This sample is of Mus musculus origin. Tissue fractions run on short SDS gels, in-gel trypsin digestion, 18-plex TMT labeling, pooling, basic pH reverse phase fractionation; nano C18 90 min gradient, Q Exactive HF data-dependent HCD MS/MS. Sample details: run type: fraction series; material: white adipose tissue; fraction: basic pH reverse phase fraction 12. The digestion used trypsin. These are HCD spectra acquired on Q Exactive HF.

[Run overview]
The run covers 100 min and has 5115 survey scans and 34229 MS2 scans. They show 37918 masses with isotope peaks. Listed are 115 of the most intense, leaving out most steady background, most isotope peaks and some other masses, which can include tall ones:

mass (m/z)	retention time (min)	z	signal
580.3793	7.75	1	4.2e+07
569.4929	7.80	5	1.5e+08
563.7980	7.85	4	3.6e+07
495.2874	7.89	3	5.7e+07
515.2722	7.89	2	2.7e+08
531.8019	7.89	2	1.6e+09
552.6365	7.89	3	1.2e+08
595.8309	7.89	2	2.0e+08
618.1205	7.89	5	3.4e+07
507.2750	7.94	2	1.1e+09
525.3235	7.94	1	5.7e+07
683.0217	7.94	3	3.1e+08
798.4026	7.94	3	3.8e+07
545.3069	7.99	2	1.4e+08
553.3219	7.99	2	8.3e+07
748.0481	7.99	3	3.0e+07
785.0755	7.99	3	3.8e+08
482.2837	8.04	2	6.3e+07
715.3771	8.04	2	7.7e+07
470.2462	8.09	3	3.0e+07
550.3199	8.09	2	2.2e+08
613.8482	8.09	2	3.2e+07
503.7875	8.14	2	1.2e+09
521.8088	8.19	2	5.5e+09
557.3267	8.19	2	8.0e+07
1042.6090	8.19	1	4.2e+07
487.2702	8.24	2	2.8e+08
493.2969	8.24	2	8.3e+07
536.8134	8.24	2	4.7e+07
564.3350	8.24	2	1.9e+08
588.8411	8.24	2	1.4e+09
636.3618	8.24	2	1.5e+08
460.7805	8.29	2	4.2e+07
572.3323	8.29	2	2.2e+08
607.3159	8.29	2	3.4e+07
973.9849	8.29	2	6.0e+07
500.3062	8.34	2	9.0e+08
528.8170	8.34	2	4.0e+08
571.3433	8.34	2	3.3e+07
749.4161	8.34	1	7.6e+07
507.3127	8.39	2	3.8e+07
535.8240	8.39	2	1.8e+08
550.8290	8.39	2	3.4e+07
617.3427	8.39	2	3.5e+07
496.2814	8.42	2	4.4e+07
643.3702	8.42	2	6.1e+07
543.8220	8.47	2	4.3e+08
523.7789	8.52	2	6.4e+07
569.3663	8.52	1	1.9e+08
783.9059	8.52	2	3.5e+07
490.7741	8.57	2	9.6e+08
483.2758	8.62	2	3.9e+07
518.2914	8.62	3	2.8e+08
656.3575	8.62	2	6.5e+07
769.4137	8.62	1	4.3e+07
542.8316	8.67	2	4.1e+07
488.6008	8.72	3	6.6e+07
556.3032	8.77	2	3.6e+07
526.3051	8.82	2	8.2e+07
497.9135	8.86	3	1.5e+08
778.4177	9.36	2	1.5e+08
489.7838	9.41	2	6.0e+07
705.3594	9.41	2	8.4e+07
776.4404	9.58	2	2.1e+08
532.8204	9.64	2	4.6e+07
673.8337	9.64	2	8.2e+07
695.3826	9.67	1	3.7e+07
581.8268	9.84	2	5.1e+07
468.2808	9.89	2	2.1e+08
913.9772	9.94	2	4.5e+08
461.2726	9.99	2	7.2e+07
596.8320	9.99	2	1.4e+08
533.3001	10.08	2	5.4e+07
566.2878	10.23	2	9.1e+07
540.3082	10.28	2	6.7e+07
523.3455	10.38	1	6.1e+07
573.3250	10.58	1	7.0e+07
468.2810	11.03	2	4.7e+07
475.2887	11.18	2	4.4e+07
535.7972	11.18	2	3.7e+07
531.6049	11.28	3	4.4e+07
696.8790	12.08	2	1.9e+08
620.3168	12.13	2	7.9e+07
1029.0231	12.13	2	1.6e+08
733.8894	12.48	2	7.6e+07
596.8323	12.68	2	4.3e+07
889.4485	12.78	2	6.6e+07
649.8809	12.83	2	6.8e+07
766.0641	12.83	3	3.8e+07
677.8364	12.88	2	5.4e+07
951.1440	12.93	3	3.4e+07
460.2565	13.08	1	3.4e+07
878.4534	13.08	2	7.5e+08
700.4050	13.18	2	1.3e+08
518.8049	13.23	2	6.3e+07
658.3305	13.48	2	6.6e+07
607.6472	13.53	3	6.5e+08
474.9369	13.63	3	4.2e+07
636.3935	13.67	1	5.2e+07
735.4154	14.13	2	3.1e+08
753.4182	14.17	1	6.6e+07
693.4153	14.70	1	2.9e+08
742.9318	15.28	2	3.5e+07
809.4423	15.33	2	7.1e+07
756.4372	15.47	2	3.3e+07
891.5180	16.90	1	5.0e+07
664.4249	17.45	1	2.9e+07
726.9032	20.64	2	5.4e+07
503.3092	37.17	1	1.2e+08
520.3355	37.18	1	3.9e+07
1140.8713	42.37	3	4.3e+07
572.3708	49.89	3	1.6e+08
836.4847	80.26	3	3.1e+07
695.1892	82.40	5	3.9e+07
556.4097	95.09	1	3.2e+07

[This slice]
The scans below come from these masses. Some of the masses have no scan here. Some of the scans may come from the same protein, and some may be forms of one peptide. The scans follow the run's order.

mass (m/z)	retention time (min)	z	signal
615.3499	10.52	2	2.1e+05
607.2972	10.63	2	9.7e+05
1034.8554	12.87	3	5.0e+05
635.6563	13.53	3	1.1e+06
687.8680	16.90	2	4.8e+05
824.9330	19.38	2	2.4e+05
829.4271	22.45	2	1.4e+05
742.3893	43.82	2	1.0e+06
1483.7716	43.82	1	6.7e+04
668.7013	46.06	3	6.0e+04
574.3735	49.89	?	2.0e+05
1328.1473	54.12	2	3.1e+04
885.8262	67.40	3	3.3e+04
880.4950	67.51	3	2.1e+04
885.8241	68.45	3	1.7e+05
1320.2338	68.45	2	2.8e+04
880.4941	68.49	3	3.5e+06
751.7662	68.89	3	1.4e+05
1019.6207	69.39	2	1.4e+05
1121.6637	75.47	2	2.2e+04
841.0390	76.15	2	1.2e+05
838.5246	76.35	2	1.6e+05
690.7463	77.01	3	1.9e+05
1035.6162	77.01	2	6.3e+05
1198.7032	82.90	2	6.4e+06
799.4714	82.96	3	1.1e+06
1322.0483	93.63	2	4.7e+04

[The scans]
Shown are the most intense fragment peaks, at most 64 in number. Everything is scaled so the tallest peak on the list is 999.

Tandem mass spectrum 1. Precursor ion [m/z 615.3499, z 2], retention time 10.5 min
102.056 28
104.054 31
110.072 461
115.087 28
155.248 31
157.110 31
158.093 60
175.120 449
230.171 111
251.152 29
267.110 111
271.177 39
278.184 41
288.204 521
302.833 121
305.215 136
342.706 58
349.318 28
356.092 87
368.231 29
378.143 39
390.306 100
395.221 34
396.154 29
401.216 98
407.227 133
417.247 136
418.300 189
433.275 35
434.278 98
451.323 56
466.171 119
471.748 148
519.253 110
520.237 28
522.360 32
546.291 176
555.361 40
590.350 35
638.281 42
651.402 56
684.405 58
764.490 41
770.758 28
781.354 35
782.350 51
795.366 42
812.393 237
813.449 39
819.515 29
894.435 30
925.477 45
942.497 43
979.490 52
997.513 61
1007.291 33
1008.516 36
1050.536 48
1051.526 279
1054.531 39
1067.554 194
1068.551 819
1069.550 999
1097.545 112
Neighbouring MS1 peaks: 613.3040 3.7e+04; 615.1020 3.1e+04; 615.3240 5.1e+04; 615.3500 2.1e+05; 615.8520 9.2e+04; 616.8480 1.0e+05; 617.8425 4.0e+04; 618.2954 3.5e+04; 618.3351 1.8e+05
Call: (tmtpro)-IHEEEIR
Confidence in the match: leaning
Alternative assignments: (tmtpro)-LHEEELR (doubtful)
The I/L forms fit the peaks equally well.
Protein: Keratin, type II cytoskeletal 8 (Krt8, P11679) (or a close relative)
Peak identities (top candidate):
| m/z | ion |
|---|---|
| 288.204 | y2+ |
| 110.072 | immonium H |
| 175.120 | y1+ |
| 812.393 | y6+ |
| 418.300 | b1+ |
| 546.291 | y4+ |
| 471.748 | b5++ |
| 305.215 | cleaved tag |
| 417.247 | y3+ |
| 407.227 | b4++ |
| 390.306 | a1+ |
| 158.093 | y1-NH3+ |
| 684.405 | b3+ |
| 942.497 | b5+ |
| 795.366 | y6-NH3+ |
| 555.361 | b2+ |
| 813.449 | b4+ |
| 271.177 | y2-NH3+ |
| 378.143 | int(HEE-H2O) |
| 157.110 | y1-H2O+ |
| 396.154 | int(HEE) |
| 102.056 | immonium E |

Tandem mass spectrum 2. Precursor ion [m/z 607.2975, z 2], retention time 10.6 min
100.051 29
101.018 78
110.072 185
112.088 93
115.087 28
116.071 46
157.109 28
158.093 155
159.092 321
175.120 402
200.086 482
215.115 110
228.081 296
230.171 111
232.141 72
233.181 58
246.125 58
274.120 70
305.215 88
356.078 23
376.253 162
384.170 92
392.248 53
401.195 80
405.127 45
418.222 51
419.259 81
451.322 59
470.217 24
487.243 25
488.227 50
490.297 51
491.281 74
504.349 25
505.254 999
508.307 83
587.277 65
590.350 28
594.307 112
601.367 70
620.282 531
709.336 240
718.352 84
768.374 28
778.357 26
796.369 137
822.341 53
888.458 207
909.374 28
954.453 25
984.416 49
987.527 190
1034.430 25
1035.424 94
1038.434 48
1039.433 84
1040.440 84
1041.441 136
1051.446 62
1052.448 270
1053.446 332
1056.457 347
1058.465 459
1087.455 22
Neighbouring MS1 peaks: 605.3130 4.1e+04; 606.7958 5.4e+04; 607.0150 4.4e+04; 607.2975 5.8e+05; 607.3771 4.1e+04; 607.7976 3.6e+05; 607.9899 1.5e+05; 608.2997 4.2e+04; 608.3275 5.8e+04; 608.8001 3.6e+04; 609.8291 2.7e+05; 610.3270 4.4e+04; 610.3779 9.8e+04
Call: (tmtpro)-SSDDSWGR
Confidence in the match: confident
Alternative assignments: -
Protein: Rab11 family-interacting protein 5 (Rab11fip5, Q6ZQ33)
Peak identities:
| m/z | ion |
|---|---|
| 505.254 | y4+ |
| 620.282 | y5+ |
| 175.120 | y1+ |
| 159.092 | immonium W |
| 709.336 | b4+ |
| 158.093 | y1-NH3+ |
| 796.369 | b5+ |
| 594.307 | b3+ |
| 215.115 | y2-NH3+ |
| 112.088 | immonium R-NH3 |
| 305.215 | cleaved tag |
| 401.195 | y3-NH3+ |
| 232.141 | y2+ |
| 274.120 | int(SW) |
| 246.125 | int(SW-CO) |
| 392.248 | b1+ |
| 822.341 | y7+ |
| 418.222 | y3+ |
| 488.227 | y4-NH3+ |
| 405.127 | int(SDDS) |
| 768.374 | a5+ |
| 157.109 | y1-H2O+ |
| 778.357 | b5-H2O+ |
| 487.243 | y4-H2O+ |

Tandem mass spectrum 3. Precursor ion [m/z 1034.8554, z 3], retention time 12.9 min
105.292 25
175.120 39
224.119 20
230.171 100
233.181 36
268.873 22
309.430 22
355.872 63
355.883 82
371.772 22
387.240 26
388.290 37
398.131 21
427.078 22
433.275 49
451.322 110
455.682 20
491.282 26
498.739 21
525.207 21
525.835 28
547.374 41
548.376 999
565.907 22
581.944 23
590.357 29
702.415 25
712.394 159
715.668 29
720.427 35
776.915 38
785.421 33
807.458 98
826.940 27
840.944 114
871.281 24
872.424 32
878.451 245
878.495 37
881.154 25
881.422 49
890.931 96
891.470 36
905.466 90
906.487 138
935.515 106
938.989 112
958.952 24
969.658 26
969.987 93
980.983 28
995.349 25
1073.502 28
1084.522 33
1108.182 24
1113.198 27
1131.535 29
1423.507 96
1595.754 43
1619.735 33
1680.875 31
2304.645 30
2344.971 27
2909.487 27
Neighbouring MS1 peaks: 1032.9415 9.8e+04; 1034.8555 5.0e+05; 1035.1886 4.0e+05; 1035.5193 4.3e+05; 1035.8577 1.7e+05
Call: (tmtpro)-QK(tmtpro)ANEEDEQEEGGDGASGDPK(tmtpro)
Confidence in the match: confident
Alternative assignments: -
Protein: 28 kDa heat- and acid-stable phosphoprotein (Pdap1, Q3UHX2)
Peak identities:
| m/z | ion |
|---|---|
| 548.376 | y2+ |
| 712.394 | b7++ |
| 840.944 | b9++ |
| 451.322 | y1+ |
| 935.515 | y7+ |
| 807.458 | y5+ |
| 969.987 | b11++ |
| 905.466 | b10++ |
| 433.275 | b1+ |
| 776.915 | b8++ |
| 878.495 | y6+ |
| 720.427 | y4+ |
| 1084.522 | b14++ |
| 1680.875 | b9+ |
| 590.357 | b5++ |
| 525.835 | b4++ |
| 702.415 | y4-H2O+ |

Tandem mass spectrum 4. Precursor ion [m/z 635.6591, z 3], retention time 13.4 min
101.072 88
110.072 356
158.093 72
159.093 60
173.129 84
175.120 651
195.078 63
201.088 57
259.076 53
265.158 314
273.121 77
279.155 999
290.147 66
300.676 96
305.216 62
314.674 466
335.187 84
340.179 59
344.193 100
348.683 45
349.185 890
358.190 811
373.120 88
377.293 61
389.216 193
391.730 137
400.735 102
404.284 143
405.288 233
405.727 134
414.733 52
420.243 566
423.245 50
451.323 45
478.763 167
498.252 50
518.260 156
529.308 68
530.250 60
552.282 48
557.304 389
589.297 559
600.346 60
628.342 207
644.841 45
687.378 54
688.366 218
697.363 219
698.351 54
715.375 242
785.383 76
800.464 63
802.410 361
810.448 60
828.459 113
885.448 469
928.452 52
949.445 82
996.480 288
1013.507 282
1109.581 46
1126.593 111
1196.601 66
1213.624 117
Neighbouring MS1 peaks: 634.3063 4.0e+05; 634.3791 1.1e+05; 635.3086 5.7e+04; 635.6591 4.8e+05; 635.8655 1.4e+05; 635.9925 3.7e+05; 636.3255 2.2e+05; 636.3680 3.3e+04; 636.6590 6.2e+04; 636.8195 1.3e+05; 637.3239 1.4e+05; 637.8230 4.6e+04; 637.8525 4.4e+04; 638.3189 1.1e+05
Call: (tmtpro)-DHASIQM(ox)NVAEVDR
Confidence in the match: confident
Alternative assignments: -
Protein: Small ribosomal subunit protein eS21 (Rps21, Q9CQR2)
Peak identities:
| m/z | ion |
|---|---|
| 279.155 | b2++ |
| 349.185 | b4-H2O++ |
| 358.190 | b4++ |
| 175.120 | y1+ |
| 420.243 | b1+ |
| 589.297 | y5+ |
| 885.448 | y8-CH4SO+ |
| 314.674 | b3++ |
| 557.304 | b2+ |
| 802.410 | y7+ |
| 110.072 | immonium H |
| 1013.507 | y9-CH4SO+ |
| 715.375 | b4+ |
| 697.363 | b4-H2O+ |
| 688.366 | y6+ |
| 628.342 | b3+ |
| 389.216 | y3+ |
| 478.763 | b6++ |
| 518.260 | y4+ |
| 405.727 | b5-H2O++ |
| 1213.624 | y11-CH4SO+ |
| 828.459 | b5+ |
| 1126.593 | y10-CH4SO+ |
| 101.072 | immonium Q |
| 949.445 | y8+ |
| 273.121 | y2-NH3+ |
| 785.383 | y7-NH3+ |
| 158.093 | y1-NH3+ |
| 529.308 | a2+ |
| 290.147 | y2+ |
| 800.464 | a5+ |
| 305.216 | cleaved tag |
| 600.346 | a3+ |
| 530.250 | y9-H2O++ |
| 810.448 | b5-H2O+ |
| 201.088 | int(AE) |
| 687.378 | a4+ |
| 414.733 | b5++ |
| 552.282 | b7++ |

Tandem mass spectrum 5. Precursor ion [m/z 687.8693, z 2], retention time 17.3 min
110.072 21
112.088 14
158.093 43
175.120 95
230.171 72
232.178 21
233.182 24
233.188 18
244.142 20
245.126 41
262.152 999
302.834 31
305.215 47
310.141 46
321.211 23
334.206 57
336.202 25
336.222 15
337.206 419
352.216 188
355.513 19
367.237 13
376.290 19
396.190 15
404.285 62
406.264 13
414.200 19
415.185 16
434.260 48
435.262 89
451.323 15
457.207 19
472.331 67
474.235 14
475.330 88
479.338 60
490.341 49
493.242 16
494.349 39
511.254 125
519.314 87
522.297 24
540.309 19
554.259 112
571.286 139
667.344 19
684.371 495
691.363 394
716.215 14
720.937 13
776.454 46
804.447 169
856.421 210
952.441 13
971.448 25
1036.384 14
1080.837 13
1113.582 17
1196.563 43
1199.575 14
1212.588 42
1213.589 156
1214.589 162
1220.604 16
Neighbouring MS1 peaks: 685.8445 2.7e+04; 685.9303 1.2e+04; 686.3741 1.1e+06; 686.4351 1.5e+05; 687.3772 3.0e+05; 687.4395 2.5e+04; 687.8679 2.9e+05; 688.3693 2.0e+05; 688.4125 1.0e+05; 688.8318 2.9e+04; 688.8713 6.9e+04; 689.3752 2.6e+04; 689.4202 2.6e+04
Call: (tmtpro)-VDGDLPPDSR
Confidence in the match: confident
Alternative assignments: -
Protein: Basement membrane-specific heparan sulfate proteoglycan core protein (Hspg2, E9PZ16)
Peak identities:
| m/z | ion |
|---|---|
| 262.152 | y2+ |
| 684.371 | y6+ |
| 691.363 | b4+ |
| 856.421 | y8+ |
| 804.447 | b5+ |
| 571.286 | y5+ |
| 554.259 | y5-NH3+ |
| 175.120 | y1+ |
| 519.314 | b2+ |
| 404.285 | b1+ |
| 305.215 | cleaved tag |
| 776.454 | a5+ |
| 310.141 | int(PPD) |
| 158.093 | y1-NH3+ |
| 245.126 | y2-NH3+ |
| 971.448 | y9+ |
| 244.142 | y2-H2O+ |
| 667.344 | y6-NH3+ |
| 457.207 | y4-NH3+ |
| 376.290 | a1+ |
| 1113.582 | b8+ |
| 474.235 | y4+ |
| 112.088 | immonium R-NH3 |

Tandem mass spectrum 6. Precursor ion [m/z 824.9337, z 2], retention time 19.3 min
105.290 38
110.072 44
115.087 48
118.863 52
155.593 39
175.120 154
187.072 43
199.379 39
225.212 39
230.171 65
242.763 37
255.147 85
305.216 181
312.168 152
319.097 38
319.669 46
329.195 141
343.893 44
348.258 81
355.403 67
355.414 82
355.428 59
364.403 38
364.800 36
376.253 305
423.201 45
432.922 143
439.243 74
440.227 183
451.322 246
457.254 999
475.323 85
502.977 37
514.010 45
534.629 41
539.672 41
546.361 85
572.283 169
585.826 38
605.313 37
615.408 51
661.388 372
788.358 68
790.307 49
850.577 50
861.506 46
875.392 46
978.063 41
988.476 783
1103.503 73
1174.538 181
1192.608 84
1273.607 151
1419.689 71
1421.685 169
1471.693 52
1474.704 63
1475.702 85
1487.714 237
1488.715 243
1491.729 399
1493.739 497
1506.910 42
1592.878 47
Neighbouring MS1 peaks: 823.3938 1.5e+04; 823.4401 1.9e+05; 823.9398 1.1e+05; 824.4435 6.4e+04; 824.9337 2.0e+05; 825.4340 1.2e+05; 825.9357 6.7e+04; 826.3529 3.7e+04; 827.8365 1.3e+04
Call: (tmtpro)-AVADISSEDQGPR
Confidence in the match: confident
Alternative assignments: -
Protein: Zinc fingers and homeoboxes protein 3 (Zhx3, Q8C0Q2)
Peak identities:
| m/z | ion |
|---|---|
| 457.254 | y4+ |
| 988.476 | y9+ |
| 661.388 | b4+ |
| 376.253 | b1+ |
| 440.227 | y4-NH3+ |
| 1174.538 | y11+ |
| 305.216 | cleaved tag |
| 572.283 | y5+ |
| 175.120 | y1+ |
| 312.168 | y3-NH3+ |
| 1273.607 | y12+ |
| 329.195 | y3+ |
| 475.323 | b2+ |
| 546.361 | b3+ |
| 255.147 | y2-NH3+ |
| 1192.608 | b9+ |
| 348.258 | a1+ |
| 439.243 | y4-H2O+ |
| 1103.503 | y10+ |
| 788.358 | y7+ |
| 875.392 | y8+ |
| 861.506 | b6+ |
| 187.072 | int(AD) |

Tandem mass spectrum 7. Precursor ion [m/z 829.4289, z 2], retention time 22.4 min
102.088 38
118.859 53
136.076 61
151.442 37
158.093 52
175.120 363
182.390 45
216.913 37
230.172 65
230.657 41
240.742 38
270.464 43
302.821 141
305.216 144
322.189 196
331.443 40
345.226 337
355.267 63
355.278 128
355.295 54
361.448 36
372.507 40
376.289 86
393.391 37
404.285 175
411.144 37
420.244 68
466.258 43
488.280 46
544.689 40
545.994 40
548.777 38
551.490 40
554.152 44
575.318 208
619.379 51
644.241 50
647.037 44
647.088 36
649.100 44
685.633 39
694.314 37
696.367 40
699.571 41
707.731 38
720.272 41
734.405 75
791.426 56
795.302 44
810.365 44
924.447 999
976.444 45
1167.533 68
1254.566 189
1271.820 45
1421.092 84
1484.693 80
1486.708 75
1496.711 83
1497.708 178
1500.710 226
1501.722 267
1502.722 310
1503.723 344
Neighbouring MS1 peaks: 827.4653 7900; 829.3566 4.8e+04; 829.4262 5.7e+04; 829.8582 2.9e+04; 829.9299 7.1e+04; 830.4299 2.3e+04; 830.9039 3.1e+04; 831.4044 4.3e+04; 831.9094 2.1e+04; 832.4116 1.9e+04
Call: (tmtpro)-VSGADGYETEGIR
Confidence in the match: confident
Alternative assignments: -
Protein: DNA replication licensing factor MCM6 (Mcm6, P97311)
Peak identities:
| m/z | ion |
|---|---|
| 924.447 | y8+ |
| 175.120 | y1+ |
| 345.226 | y3+ |
| 575.318 | y5+ |
| 1254.566 | y12+ |
| 404.285 | b1+ |
| 305.216 | cleaved tag |
| 376.289 | a1+ |
| 734.405 | b5+ |
| 1167.533 | y11+ |
| 136.076 | immonium Y |
| 791.426 | b6+ |
| 158.093 | y1-NH3+ |
| 619.379 | b4+ |

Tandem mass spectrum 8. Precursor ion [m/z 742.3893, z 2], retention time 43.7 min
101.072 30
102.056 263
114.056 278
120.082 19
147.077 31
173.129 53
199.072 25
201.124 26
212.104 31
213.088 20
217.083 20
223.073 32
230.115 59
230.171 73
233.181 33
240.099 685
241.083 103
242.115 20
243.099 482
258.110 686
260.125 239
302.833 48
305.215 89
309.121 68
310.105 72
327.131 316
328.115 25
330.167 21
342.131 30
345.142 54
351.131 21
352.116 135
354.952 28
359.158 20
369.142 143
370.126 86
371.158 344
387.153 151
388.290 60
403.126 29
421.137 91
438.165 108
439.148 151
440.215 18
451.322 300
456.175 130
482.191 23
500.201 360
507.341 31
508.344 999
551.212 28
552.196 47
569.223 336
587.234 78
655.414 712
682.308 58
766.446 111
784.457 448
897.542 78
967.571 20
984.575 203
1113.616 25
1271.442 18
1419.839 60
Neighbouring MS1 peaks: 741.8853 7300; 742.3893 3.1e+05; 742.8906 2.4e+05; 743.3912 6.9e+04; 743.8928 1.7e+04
Call: (ac)-AEQESLEFGK(tmtpro)
Confidence in the match: confident
Alternative assignments: -
Protein: Unconventional myosin-Id (Myo1d, Q5SYD0)
Peak identities:
| m/z | ion |
|---|---|
| 508.344 | y2+ |
| 655.414 | y3+ |
| 258.110 | int(EQ) |
| 240.099 | int(EQ-H2O) |
| 243.099 | b2+ |
| 784.457 | y4+ |
| 500.201 | b4+ |
| 371.158 | b3+ |
| 569.223 | b5-H2O+ |
| 327.131 | int(QES-H2O) |
| 451.322 | y1+ |
| 114.056 | b1+ |
| 102.056 | immonium E |
| 984.575 | y6+ |
| 387.153 | int(EQE) |
| 369.142 | int(EQE-H2O) |
| 766.446 | y4-H2O+ |
| 305.215 | cleaved tag |
| 897.542 | y5+ |
| 587.234 | b5+ |
| 230.115 | int(EQ-CO) |
| 682.308 | b6-H2O+ |
| 345.142 | int(QES) |
| 173.129 | int(SL-CO) |
| 101.072 | immonium Q |
| 201.124 | int(SL) |
| 199.072 | int(ES-H2O) |
| 1113.616 | y7+ |
| 482.191 | b4-H2O+ |
| 330.167 | int(ESL) |
| 217.083 | int(ES) |
| 120.082 | immonium F |

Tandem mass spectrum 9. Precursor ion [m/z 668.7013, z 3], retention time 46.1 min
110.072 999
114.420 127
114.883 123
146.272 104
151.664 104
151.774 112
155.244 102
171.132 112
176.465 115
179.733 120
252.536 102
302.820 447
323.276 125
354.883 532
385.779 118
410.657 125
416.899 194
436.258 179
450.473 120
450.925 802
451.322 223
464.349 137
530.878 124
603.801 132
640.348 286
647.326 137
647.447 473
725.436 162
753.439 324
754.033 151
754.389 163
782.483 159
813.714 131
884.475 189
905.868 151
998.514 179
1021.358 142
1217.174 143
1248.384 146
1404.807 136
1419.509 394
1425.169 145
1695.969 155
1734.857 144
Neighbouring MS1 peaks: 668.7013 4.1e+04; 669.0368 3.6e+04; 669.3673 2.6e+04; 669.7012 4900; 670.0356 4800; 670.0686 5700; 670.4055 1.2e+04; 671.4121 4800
Call: (tmtpro)-MFGLMNSHAM(ox)LK(tmtpro)
Confidence in the match: confident
Alternative assignments: -
Protein: Basement membrane-specific heparan sulfate proteoglycan core protein (Hspg2, E9PZ16)
Peak identities:
| m/z | ion |
|---|---|
| 110.072 | immonium H |
| 647.447 | y3-CH4SO+ |
| 753.439 | b4+ |
| 640.348 | b3+ |
| 451.322 | y1+ |
| 884.475 | b5+ |
| 436.258 | b1+ |
| 998.514 | b6+ |
| 725.436 | a4+ |
| 782.483 | y4+ |
| 647.326 | b9++ |

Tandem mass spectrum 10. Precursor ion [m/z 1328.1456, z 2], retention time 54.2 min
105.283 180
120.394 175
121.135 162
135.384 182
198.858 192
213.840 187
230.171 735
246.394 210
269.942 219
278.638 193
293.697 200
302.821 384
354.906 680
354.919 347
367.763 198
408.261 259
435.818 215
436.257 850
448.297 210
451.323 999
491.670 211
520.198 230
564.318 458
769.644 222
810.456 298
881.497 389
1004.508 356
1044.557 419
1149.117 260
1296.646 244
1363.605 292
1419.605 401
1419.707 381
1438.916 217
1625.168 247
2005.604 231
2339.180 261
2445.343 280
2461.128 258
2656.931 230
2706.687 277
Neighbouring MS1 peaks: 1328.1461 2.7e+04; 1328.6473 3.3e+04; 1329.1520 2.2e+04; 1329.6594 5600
Call: (tmtpro)-MQM(ox)LEDEDDLAYAETEK(tmtpro)
Confidence in the match: fairly confident
Alternative assignments: -
Protein: Cytoplasmic dynein 1 heavy chain 1 (Dync1h1, Q9JHU4)
Peak identities:
| m/z | ion |
|---|---|
| 451.323 | y1+ |
| 436.257 | b1+ |
| 564.318 | b2+ |
| 1044.557 | y6+ |
| 881.497 | y5+ |
| 1004.508 | b6-CH4SO+ |
| 810.456 | y4+ |
| 1363.605 | b9-CH4SO+ |
| 408.261 | a1+ |

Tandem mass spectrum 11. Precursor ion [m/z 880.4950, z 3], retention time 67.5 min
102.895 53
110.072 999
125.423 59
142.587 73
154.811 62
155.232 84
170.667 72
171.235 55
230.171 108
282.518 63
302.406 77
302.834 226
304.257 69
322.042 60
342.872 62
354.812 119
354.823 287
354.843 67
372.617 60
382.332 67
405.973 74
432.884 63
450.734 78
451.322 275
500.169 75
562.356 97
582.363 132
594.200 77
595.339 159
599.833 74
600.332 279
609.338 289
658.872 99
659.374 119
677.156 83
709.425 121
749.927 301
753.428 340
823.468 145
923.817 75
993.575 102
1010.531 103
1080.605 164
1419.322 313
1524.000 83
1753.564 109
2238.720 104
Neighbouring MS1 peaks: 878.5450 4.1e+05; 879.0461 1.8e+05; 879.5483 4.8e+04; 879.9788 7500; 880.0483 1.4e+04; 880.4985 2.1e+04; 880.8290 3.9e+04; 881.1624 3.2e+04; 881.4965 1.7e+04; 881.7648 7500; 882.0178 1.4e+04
Call: (tmtpro)-GSIFNLGSHVLSLEQGNMK(tmtpro)
Confidence in the match: confident
Alternative assignments: -
Protein: Pregnancy zone protein (Pzp, Q61838)
Peak identities:
| m/z | ion |
|---|---|
| 110.072 | immonium H |
| 753.428 | y4+ |
| 749.927 | b12-H2O++ |
| 609.338 | b9++ |
| 600.332 | b9-H2O++ |
| 451.322 | y1+ |
| 1080.605 | b8+ |
| 823.468 | b5+ |
| 582.363 | y2+ |
| 709.425 | b4+ |
| 659.374 | b10++ isotope |
| 1010.531 | y6+ |
| 993.575 | b7+ |
| 658.872 | b10++ |
| 562.356 | b3+ |

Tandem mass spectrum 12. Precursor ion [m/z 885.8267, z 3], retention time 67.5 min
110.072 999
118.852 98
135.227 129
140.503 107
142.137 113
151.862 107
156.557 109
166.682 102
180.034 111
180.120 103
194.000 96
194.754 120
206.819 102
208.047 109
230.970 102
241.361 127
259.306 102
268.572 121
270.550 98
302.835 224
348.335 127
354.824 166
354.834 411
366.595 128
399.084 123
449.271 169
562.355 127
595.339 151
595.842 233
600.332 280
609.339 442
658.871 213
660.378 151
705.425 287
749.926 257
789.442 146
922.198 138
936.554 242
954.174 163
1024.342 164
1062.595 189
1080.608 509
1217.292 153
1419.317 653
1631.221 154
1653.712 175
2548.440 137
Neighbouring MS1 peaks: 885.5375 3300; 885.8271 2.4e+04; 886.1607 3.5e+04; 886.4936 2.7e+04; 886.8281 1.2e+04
Against scan 11, this peptide measures about 16.00 Da heavier. Shared peaks include scan 11's b3+, b8+, b9++ and b10++.
Call: (tmtpro)-GSIFNLGSHVLSLEQGNM(ox)K(tmtpro)
Confidence in the match: fairly confident
Alternative assignments: -
Protein: Pregnancy zone protein (Pzp, Q61838)
Peak identities:
| m/z | ion |
|---|---|
| 110.072 | immonium H |
| 1080.608 | b8+ |
| 609.339 | b9++ |
| 705.425 | y4-CH4SO+ |
| 600.332 | b9-H2O++ |
| 749.926 | b12-H2O++ |
| 936.554 | b6+ |
| 658.871 | b10++ |
| 1062.595 | b8-H2O+ |
| 449.271 | b2+ |
| 562.355 | b3+ |

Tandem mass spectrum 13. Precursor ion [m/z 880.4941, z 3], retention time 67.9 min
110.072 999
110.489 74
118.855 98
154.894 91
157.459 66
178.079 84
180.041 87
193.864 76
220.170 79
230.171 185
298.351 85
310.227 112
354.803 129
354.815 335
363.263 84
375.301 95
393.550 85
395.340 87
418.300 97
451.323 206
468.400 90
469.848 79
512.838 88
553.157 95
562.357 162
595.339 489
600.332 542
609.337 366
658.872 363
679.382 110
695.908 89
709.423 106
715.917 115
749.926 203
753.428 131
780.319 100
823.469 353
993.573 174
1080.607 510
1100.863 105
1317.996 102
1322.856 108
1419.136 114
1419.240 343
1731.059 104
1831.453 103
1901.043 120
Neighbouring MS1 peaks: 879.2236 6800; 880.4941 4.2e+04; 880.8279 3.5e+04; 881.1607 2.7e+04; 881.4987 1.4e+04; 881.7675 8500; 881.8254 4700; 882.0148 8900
The same precursor as scan 11 and at about the same time. The peaks in common include scan 11's b4+, b5+, b7+, b8+, b9++, b10++, y1+ and y4+.
Call: (tmtpro)-GSIFNLGSHVLSLEQGNMK(tmtpro)
Confidence in the match: confident
Alternative assignments: -
Protein: Pregnancy zone protein (Pzp, Q61838)
Peak identities:
| m/z | ion |
|---|---|
| 110.072 | immonium H |
| 600.332 | b9-H2O++ |
| 1080.607 | b8+ |
| 609.337 | b9++ |
| 658.872 | b10++ |
| 823.469 | b5+ |
| 451.323 | y1+ |
| 749.926 | b12-H2O++ |
| 993.573 | b7+ |
| 562.357 | b3+ |
| 753.428 | y4+ |
| 679.382 | y3-NH3+ |
| 709.423 | b4+ |

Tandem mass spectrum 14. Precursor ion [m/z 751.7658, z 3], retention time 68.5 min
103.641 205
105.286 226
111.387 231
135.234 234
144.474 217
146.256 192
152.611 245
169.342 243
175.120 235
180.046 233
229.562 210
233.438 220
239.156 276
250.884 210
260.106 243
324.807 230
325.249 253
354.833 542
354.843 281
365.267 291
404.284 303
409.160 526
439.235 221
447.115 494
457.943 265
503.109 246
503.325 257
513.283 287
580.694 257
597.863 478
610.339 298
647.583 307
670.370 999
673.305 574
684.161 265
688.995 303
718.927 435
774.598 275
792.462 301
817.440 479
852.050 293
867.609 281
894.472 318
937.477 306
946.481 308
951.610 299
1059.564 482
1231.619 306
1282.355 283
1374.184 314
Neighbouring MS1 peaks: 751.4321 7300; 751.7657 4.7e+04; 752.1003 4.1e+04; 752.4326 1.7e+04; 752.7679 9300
Call: (tmtpro)-VK(tmtpro)WGDIEFPPPFGR
Confidence in the match: confident
Alternative assignments: -
Protein: ATP-citrate synthase (Acly, Q91V92)
Peak identities:
| m/z | ion |
|---|---|
| 670.370 | y6+ |
| 1059.564 | y9+ |
| 817.440 | y7+ |
| 597.863 | b5++ |
| 718.927 | b7++ |
| 946.481 | y8+ |
| 1231.619 | y11+ |
| 404.284 | b1+ |
| 792.462 | b8++ |
| 503.325 | b3-NH3++ |
| 175.120 | y1+ |
| 439.235 | int(FPPP) |

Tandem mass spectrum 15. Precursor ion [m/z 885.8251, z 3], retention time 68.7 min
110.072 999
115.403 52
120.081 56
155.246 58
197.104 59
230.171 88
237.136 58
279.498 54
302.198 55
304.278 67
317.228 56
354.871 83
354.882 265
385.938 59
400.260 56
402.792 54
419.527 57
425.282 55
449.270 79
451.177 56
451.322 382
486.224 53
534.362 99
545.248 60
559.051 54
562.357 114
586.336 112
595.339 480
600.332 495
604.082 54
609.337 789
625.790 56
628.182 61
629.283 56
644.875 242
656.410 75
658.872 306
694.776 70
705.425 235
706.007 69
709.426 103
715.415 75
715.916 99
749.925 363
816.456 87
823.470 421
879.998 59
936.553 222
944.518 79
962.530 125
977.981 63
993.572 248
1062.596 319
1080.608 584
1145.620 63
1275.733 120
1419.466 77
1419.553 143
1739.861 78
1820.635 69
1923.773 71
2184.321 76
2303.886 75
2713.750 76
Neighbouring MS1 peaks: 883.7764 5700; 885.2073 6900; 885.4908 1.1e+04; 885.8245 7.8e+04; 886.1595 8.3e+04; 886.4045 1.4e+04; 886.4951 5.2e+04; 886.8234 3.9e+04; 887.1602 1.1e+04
The same precursor as scan 12. Recurring here: that scan's b2+, b3+, b6+, b8+, b9++ and b10++.
Call: (tmtpro)-GSIFNLGSHVLSLEQGNM(ox)K(tmtpro)
Confidence in the match: confident
Alternative assignments: -
Protein: Pregnancy zone protein (Pzp, Q61838)
Peak identities:
| m/z | ion |
|---|---|
| 110.072 | immonium H |
| 609.337 | b9++ |
| 1080.608 | b8+ |
| 600.332 | b9-H2O++ |
| 823.470 | b5+ |
| 451.322 | y1+ |
| 749.925 | b12-H2O++ |
| 1062.596 | b8-H2O+ |
| 658.872 | b10++ |
| 993.572 | b7+ |
| 705.425 | y4-CH4SO+ |
| 936.553 | b6+ |
| 962.530 | y6-CH4SO+ |
| 1275.733 | y9-CH4SO+ |
| 562.357 | b3+ |
| 709.426 | b4+ |
| 534.362 | a3+ |
| 715.916 | b11++ isotope |
| 449.270 | b2+ |
| 715.415 | b11++ |
| 879.998 | b14++ |
| 237.136 | int(HV) |
| 120.081 | immonium F |

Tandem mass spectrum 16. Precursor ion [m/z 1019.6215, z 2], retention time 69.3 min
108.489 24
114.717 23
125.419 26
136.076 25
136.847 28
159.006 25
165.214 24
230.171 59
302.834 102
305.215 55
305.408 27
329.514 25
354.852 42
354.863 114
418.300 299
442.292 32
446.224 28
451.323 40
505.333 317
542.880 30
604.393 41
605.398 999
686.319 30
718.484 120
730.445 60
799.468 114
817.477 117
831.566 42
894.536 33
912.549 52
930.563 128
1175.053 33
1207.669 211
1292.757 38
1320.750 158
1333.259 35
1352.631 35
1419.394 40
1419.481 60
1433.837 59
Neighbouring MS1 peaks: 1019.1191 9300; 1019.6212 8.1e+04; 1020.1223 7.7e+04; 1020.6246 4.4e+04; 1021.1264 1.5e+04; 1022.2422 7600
Call: (tmtpro)-LSPQSIYNLLPGK(tmtpro)
Confidence in the match: confident
Alternative assignments: -
Protein: Pregnancy zone protein (Pzp, Q61838)
Peak identities:
| m/z | ion |
|---|---|
| 605.398 | y3+ |
| 505.333 | b2+ |
| 418.300 | b1+ |
| 1207.669 | b8+ |
| 1320.750 | b9+ |
| 930.563 | b6+ |
| 718.484 | y4+ |
| 817.477 | b5+ |
| 799.468 | b5-H2O+ |
| 730.445 | b4+ |
| 1433.837 | b10+ |
| 305.215 | cleaved tag |
| 912.549 | b6-H2O+ |
| 831.566 | y5+ |
| 451.323 | y1+ |
| 1292.757 | a9+ |
| 136.076 | immonium Y |

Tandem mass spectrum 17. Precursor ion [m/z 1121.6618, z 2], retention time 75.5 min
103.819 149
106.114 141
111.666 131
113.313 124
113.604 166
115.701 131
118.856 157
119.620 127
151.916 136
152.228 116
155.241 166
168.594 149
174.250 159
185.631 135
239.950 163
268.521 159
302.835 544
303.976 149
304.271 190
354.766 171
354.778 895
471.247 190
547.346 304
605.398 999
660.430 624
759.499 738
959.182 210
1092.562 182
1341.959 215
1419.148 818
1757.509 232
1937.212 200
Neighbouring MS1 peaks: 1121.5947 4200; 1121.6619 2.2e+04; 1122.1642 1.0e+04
Call: (tmtpro)-ELLVPLTSSMYVPGK(tmtpro)
Confidence in the match: fairly confident
Alternative assignments: -
Protein: Prefoldin subunit 5 (Pfdn5, Q9WU28)
Peak identities:
| m/z | ion |
|---|---|
| 605.398 | y3+ |
| 759.499 | b4+ |
| 660.430 | b3+ |
| 547.346 | b2+ |

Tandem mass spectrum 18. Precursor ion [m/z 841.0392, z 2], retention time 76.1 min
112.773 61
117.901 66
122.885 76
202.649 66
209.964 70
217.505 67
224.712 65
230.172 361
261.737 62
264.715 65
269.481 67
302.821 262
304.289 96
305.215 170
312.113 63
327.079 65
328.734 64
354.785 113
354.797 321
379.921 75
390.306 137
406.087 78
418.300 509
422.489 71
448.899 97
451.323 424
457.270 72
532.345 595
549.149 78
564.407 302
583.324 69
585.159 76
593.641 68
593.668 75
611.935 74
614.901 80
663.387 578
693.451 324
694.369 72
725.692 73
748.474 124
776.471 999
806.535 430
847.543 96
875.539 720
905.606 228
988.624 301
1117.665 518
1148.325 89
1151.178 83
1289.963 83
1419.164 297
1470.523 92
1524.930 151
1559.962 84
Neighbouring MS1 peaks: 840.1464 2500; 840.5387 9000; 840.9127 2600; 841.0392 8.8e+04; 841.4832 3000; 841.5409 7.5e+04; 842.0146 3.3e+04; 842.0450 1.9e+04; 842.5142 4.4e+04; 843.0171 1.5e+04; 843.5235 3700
Call: (tmtpro)-INMLVIELK(tmtpro)
Confidence in the match: confident
Alternative assignments: -
Protein: Cytoplasmic dynein 1 heavy chain 1 (Dync1h1, Q9JHU4)
Peak identities:
| m/z | ion |
|---|---|
| 776.471 | b4+ |
| 875.539 | b5+ |
| 532.345 | b2+ |
| 663.387 | b3+ |
| 1117.665 | b7+ |
| 418.300 | b1+ |
| 806.535 | y4+ |
| 451.323 | y1+ |
| 693.451 | y3+ |
| 564.407 | y2+ |
| 988.624 | b6+ |
| 905.606 | y5+ |
| 305.215 | cleaved tag |
| 390.306 | a1+ |
| 748.474 | a4+ |
| 847.543 | a5+ |

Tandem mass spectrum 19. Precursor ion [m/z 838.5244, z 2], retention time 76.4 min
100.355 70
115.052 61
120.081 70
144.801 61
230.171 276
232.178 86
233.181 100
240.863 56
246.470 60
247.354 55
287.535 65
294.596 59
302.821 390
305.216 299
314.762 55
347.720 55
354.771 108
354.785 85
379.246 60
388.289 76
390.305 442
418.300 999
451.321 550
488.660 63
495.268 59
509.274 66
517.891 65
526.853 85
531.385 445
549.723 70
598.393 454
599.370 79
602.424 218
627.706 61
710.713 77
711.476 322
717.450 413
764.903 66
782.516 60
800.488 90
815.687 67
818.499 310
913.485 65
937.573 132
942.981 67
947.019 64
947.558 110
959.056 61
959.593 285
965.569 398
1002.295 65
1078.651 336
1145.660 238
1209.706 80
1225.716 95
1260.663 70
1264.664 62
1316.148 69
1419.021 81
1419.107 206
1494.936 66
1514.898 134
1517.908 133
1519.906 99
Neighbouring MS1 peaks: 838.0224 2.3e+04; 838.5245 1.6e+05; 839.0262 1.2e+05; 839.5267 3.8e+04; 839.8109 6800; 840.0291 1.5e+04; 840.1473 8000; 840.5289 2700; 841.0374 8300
Call: (tmtpro)-IIADTFLFK(tmtpro)
Confidence in the match: confident
Alternative assignments: -
Protein: Isopentenyl-diphosphate Delta-isomerase 1 (Idi1, P58044)
Peak identities:
| m/z | ion |
|---|---|
| 418.300 | b1+ |
| 451.321 | y1+ |
| 598.393 | y2+ |
| 531.385 | b2+ |
| 390.305 | a1+ |
| 717.450 | b4+ |
| 965.569 | b6+ |
| 1078.651 | b7+ |
| 711.476 | y3+ |
| 818.499 | b5+ |
| 305.216 | cleaved tag |
| 959.593 | y5+ |
| 1145.660 | y7+ |
| 602.424 | b3+ |
| 937.573 | a6+ |
| 947.558 | b6-H2O+ |
| 1225.716 | b8+ |
| 800.488 | b5-H2O+ |
| 120.081 | immonium F |

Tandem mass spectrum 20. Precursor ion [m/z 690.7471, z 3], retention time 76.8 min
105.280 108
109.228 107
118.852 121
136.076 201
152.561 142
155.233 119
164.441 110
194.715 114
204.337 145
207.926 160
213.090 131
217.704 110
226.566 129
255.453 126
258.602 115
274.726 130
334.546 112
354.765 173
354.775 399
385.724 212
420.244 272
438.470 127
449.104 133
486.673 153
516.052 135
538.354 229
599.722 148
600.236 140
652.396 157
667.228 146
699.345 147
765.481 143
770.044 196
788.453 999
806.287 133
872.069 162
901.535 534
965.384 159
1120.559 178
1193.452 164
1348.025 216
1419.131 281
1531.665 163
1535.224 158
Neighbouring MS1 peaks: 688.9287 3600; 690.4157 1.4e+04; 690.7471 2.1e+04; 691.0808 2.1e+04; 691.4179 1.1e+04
Call: (tmtpro)-DPLTGILYQINSK(tmtpro)
Confidence in the match: confident
Alternative assignments: -
Protein: Macrophage mannose receptor 1 (Mrc1, Q61830)
Peak identities:
| m/z | ion |
|---|---|
| 788.453 | b5+ |
| 901.535 | b6+ |
| 420.244 | b1+ |
| 538.354 | y2+ |
| 136.076 | immonium Y |
| 652.396 | y3+ |
| 765.481 | y4+ |

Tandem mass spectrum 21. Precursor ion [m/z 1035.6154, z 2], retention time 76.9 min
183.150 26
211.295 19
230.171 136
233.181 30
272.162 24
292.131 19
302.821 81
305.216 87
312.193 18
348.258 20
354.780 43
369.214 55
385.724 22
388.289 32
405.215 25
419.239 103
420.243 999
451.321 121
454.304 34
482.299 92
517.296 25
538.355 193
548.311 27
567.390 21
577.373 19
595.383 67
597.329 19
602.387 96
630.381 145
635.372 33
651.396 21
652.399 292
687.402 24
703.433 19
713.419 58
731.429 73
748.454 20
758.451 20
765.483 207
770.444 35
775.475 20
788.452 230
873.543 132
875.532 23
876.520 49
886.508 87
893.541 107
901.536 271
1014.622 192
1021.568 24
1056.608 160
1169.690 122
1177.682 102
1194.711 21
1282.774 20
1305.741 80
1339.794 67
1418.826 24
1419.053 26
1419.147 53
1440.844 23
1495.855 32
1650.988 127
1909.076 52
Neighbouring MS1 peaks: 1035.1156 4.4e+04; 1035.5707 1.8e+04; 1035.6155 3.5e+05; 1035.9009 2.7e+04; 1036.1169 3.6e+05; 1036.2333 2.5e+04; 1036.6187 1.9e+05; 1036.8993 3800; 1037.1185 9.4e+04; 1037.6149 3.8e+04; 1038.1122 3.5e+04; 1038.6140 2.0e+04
Same neutral mass as scan 20, in a different charge state and at about the same time. The peaks in common include scan 20's b1+, b5+, b6+, y2+, y3+ and y4+.
Call: (tmtpro)-DPLTGILYQINSK(tmtpro)
Confidence in the match: confident
Alternative assignments: -
Protein: Macrophage mannose receptor 1 (Mrc1, Q61830)
Peak identities:
| m/z | ion |
|---|---|
| 420.243 | b1+ |
| 652.399 | y3+ |
| 901.536 | b6+ |
| 788.452 | b5+ |
| 765.483 | y4+ |
| 538.355 | y2+ |
| 1014.622 | b7+ |
| 1056.608 | y6+ |
| 630.381 | b3+ |
| 873.543 | a6+ |
| 1650.988 | y12+ |
| 1169.690 | y7+ |
| 451.321 | y1+ |
| 893.541 | y5+ |
| 1177.682 | b8+ |
| 602.387 | a3+ |
| 482.299 | int(PLTGI) |
| 305.216 | cleaved tag |
| 1305.741 | b9+ |
| 731.429 | b4+ |
| 1339.794 | y9+ |
| 595.383 | int(PLTGIL) |
| 713.419 | b4-H2O+ |
| 369.214 | int(PLTG) |
| 876.520 | y5-NH3+ |
| 770.444 | b5-H2O+ |
| 635.372 | y3-NH3+ |
| 517.296 | b2+ |
| 405.215 | int(LYQ) |
| 1418.826 | b10+ |
| 272.162 | int(LTG) |
| 1440.844 | y10+ |
| 875.532 | y5-H2O+ |
| 748.454 | y4-NH3+ |
| 1282.774 | y8+ |
| 703.433 | a4+ |
| 292.131 | int(YQ) |
| 312.193 | int(PLT) |

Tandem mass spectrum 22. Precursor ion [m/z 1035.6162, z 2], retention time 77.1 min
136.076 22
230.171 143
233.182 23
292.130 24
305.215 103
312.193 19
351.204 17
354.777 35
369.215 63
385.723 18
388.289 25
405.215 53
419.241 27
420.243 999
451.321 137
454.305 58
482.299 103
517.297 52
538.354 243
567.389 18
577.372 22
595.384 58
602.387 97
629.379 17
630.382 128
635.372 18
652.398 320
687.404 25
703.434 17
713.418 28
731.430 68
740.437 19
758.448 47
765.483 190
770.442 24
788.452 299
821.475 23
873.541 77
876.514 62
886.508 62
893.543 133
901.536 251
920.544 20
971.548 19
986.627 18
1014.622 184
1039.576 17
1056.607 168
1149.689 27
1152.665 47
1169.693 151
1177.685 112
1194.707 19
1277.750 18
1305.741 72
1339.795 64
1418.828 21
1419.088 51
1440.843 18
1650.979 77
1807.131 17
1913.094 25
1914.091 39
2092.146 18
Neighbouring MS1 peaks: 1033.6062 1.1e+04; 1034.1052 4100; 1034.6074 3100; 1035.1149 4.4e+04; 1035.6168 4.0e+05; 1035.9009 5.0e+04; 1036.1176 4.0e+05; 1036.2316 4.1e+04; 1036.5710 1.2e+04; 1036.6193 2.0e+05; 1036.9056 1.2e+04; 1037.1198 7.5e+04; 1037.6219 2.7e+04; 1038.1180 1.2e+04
Same precursor as scan 21 and at about the same time. Shared peaks include that scan's y3+, y4+, y5+, y6+, y7+, y9+, y10+ and y12+.
Call: (tmtpro)-DPLTGILYQINSK(tmtpro)
Confidence in the match: confident
Alternative assignments: -
Protein: Macrophage mannose receptor 1 (Mrc1, Q61830)
Peak identities:
| m/z | ion |
|---|---|
| 420.243 | b1+ |
| 652.398 | y3+ |
| 788.452 | b5+ |
| 901.536 | b6+ |
| 538.354 | y2+ |
| 765.483 | y4+ |
| 1014.622 | b7+ |
| 1056.607 | y6+ |
| 1169.693 | y7+ |
| 451.321 | y1+ |
| 893.543 | y5+ |
| 630.382 | b3+ |
| 1177.685 | b8+ |
| 482.299 | int(PLTGI) |
| 305.215 | cleaved tag |
| 602.387 | a3+ |
| 1650.979 | y12+ |
| 873.541 | a6+ |
| 1305.741 | b9+ |
| 731.430 | b4+ |
| 1339.795 | y9+ |
| 369.215 | int(PLTG) |
| 876.514 | y5-NH3+ |
| 595.384 | int(PLTGIL) |
| 405.215 | int(LYQ) |
| 517.297 | b2+ |
| 1152.665 | y7-NH3+ |
| 713.418 | b4-H2O+ |
| 1149.689 | a8+ |
| 770.442 | b5-H2O+ |
| 292.130 | int(YQ) |
| 136.076 | immonium Y |
| 1418.828 | b10+ |
| 312.193 | int(PLT) |
| 1440.843 | y10+ |
| 1277.750 | a9+ |
| 635.372 | y3-NH3+ |
| 986.627 | a7+ |
| 1039.576 | y6-NH3+ |
| 703.434 | a4+ |

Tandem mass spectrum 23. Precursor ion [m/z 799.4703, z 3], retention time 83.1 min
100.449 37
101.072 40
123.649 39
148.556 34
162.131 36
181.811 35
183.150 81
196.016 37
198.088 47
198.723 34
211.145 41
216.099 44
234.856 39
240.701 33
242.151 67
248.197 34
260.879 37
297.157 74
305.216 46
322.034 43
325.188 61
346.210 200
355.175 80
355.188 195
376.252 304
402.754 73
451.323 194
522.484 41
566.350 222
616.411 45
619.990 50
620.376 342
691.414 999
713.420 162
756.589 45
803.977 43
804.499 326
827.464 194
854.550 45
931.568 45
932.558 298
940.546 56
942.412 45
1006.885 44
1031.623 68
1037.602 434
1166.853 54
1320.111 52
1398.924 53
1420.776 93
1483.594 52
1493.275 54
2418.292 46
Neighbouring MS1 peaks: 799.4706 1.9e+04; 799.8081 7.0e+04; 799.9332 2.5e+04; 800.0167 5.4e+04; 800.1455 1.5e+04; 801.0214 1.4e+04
Call: (tmtpro)-APFALQVNTLPLNFDK(tmtpro)
Confidence in the match: confident
Alternative assignments: -
Protein: Pregnancy zone protein (Pzp, Q61838)
Peak identities:
| m/z | ion |
|---|---|
| 691.414 | b4+ |
| 1037.602 | y6+ |
| 620.376 | b3+ |
| 804.499 | b5+ |
| 376.252 | b1+ |
| 932.558 | b6+ |
| 566.350 | y2+ |
| 451.323 | y1+ |
| 827.464 | y4+ |
| 713.420 | y3+ |
| 183.150 | int(LP-CO) |
| 1031.623 | b7+ |
| 242.151 | int(LQ) |
| 325.188 | int(PLN) |
| 940.546 | y5+ |
| 198.088 | int(NT-H2O) |
| 305.216 | cleaved tag |
| 216.099 | int(NT) |
| 211.145 | int(LP) |
| 101.072 | immonium Q |

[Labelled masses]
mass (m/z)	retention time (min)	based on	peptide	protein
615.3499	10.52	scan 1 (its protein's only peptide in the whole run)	(tmtpro)-IHEEEIR (I or L uncertain)	Krt8 (or a close relative) (rests on one peptide)
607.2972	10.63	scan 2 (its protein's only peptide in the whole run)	(tmtpro)-SSDDSWGR	Rab11fip5 (rests on one peptide)
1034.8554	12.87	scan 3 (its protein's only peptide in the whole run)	(tmtpro)-QK(tmtpro)ANEEDEQEEGGDGASGDPK(tmtpro)	Pdap1 (rests on one peptide)
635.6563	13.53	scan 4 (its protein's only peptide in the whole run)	(tmtpro)-DHASIQM(ox)NVAEVDR	Rps21 (rests on one peptide)
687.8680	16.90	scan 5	(tmtpro)-VDGDLPPDSR	Hspg2
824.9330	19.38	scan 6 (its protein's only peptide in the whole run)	(tmtpro)-AVADISSEDQGPR	Zhx3 (rests on one peptide)
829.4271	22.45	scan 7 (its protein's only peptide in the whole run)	(tmtpro)-VSGADGYETEGIR	Mcm6 (rests on one peptide)
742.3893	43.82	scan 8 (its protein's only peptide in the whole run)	(ac)-AEQESLEFGK(tmtpro)	Myo1d (rests on one peptide)
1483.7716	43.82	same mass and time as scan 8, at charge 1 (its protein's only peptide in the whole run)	(ac)-AEQESLEFGK(tmtpro)	Myo1d (rests on one peptide)
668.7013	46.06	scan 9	(tmtpro)-MFGLMNSHAM(ox)LK(tmtpro)	Hspg2
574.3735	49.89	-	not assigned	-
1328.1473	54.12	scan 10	(tmtpro)-MQM(ox)LEDEDDLAYAETEK(tmtpro)	Dync1h1
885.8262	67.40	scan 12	(tmtpro)-GSIFNLGSHVLSLEQGNM(ox)K(tmtpro)	Pzp
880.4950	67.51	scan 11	(tmtpro)-GSIFNLGSHVLSLEQGNMK(tmtpro)	Pzp
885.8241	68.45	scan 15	(tmtpro)-GSIFNLGSHVLSLEQGNM(ox)K(tmtpro)	Pzp
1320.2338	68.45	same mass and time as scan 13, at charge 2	(tmtpro)-GSIFNLGSHVLSLEQGNMK(tmtpro)	Pzp
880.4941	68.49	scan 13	(tmtpro)-GSIFNLGSHVLSLEQGNMK(tmtpro)	Pzp
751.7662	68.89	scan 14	(tmtpro)-VK(tmtpro)WGDIEFPPPFGR	Acly
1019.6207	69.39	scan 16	(tmtpro)-LSPQSIYNLLPGK(tmtpro)	Pzp
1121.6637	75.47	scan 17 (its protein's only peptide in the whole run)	(tmtpro)-ELLVPLTSSMYVPGK(tmtpro)	Pfdn5 (rests on one peptide)
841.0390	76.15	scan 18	(tmtpro)-INMLVIELK(tmtpro)	Dync1h1
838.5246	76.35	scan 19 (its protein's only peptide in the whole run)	(tmtpro)-IIADTFLFK(tmtpro)	Idi1 (rests on one peptide)
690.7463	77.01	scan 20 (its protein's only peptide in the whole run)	(tmtpro)-DPLTGILYQINSK(tmtpro)	Mrc1 (rests on one peptide)
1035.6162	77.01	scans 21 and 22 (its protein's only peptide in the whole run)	(tmtpro)-DPLTGILYQINSK(tmtpro)	Mrc1 (rests on one peptide)
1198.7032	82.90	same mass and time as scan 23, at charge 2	(tmtpro)-APFALQVNTLPLNFDK(tmtpro)	Pzp
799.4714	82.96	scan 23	(tmtpro)-APFALQVNTLPLNFDK(tmtpro)	Pzp
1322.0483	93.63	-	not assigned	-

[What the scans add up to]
- Scans 5 and 9: 2 peptides of Basement membrane-specific heparan sulfate proteoglycan core protein (Hspg2, E9PZ16). These scans cover residues 3156-3167 and 3607-3616 of its 4383 residues.
- Scans 10 and 18: 2 peptides of Cytoplasmic dynein 1 heavy chain 1 (Dync1h1, Q9JHU4). These scans cover residues 1394-1402 and 4344-4360 of its 4644 residues.
- Scans 11, 12, 13, 15, 16 and 23: 3 peptides of Pregnancy zone protein (Pzp, Q61838). These scans cover residues 502-520, 612-624 and 1358-1373 of its 1495 residues.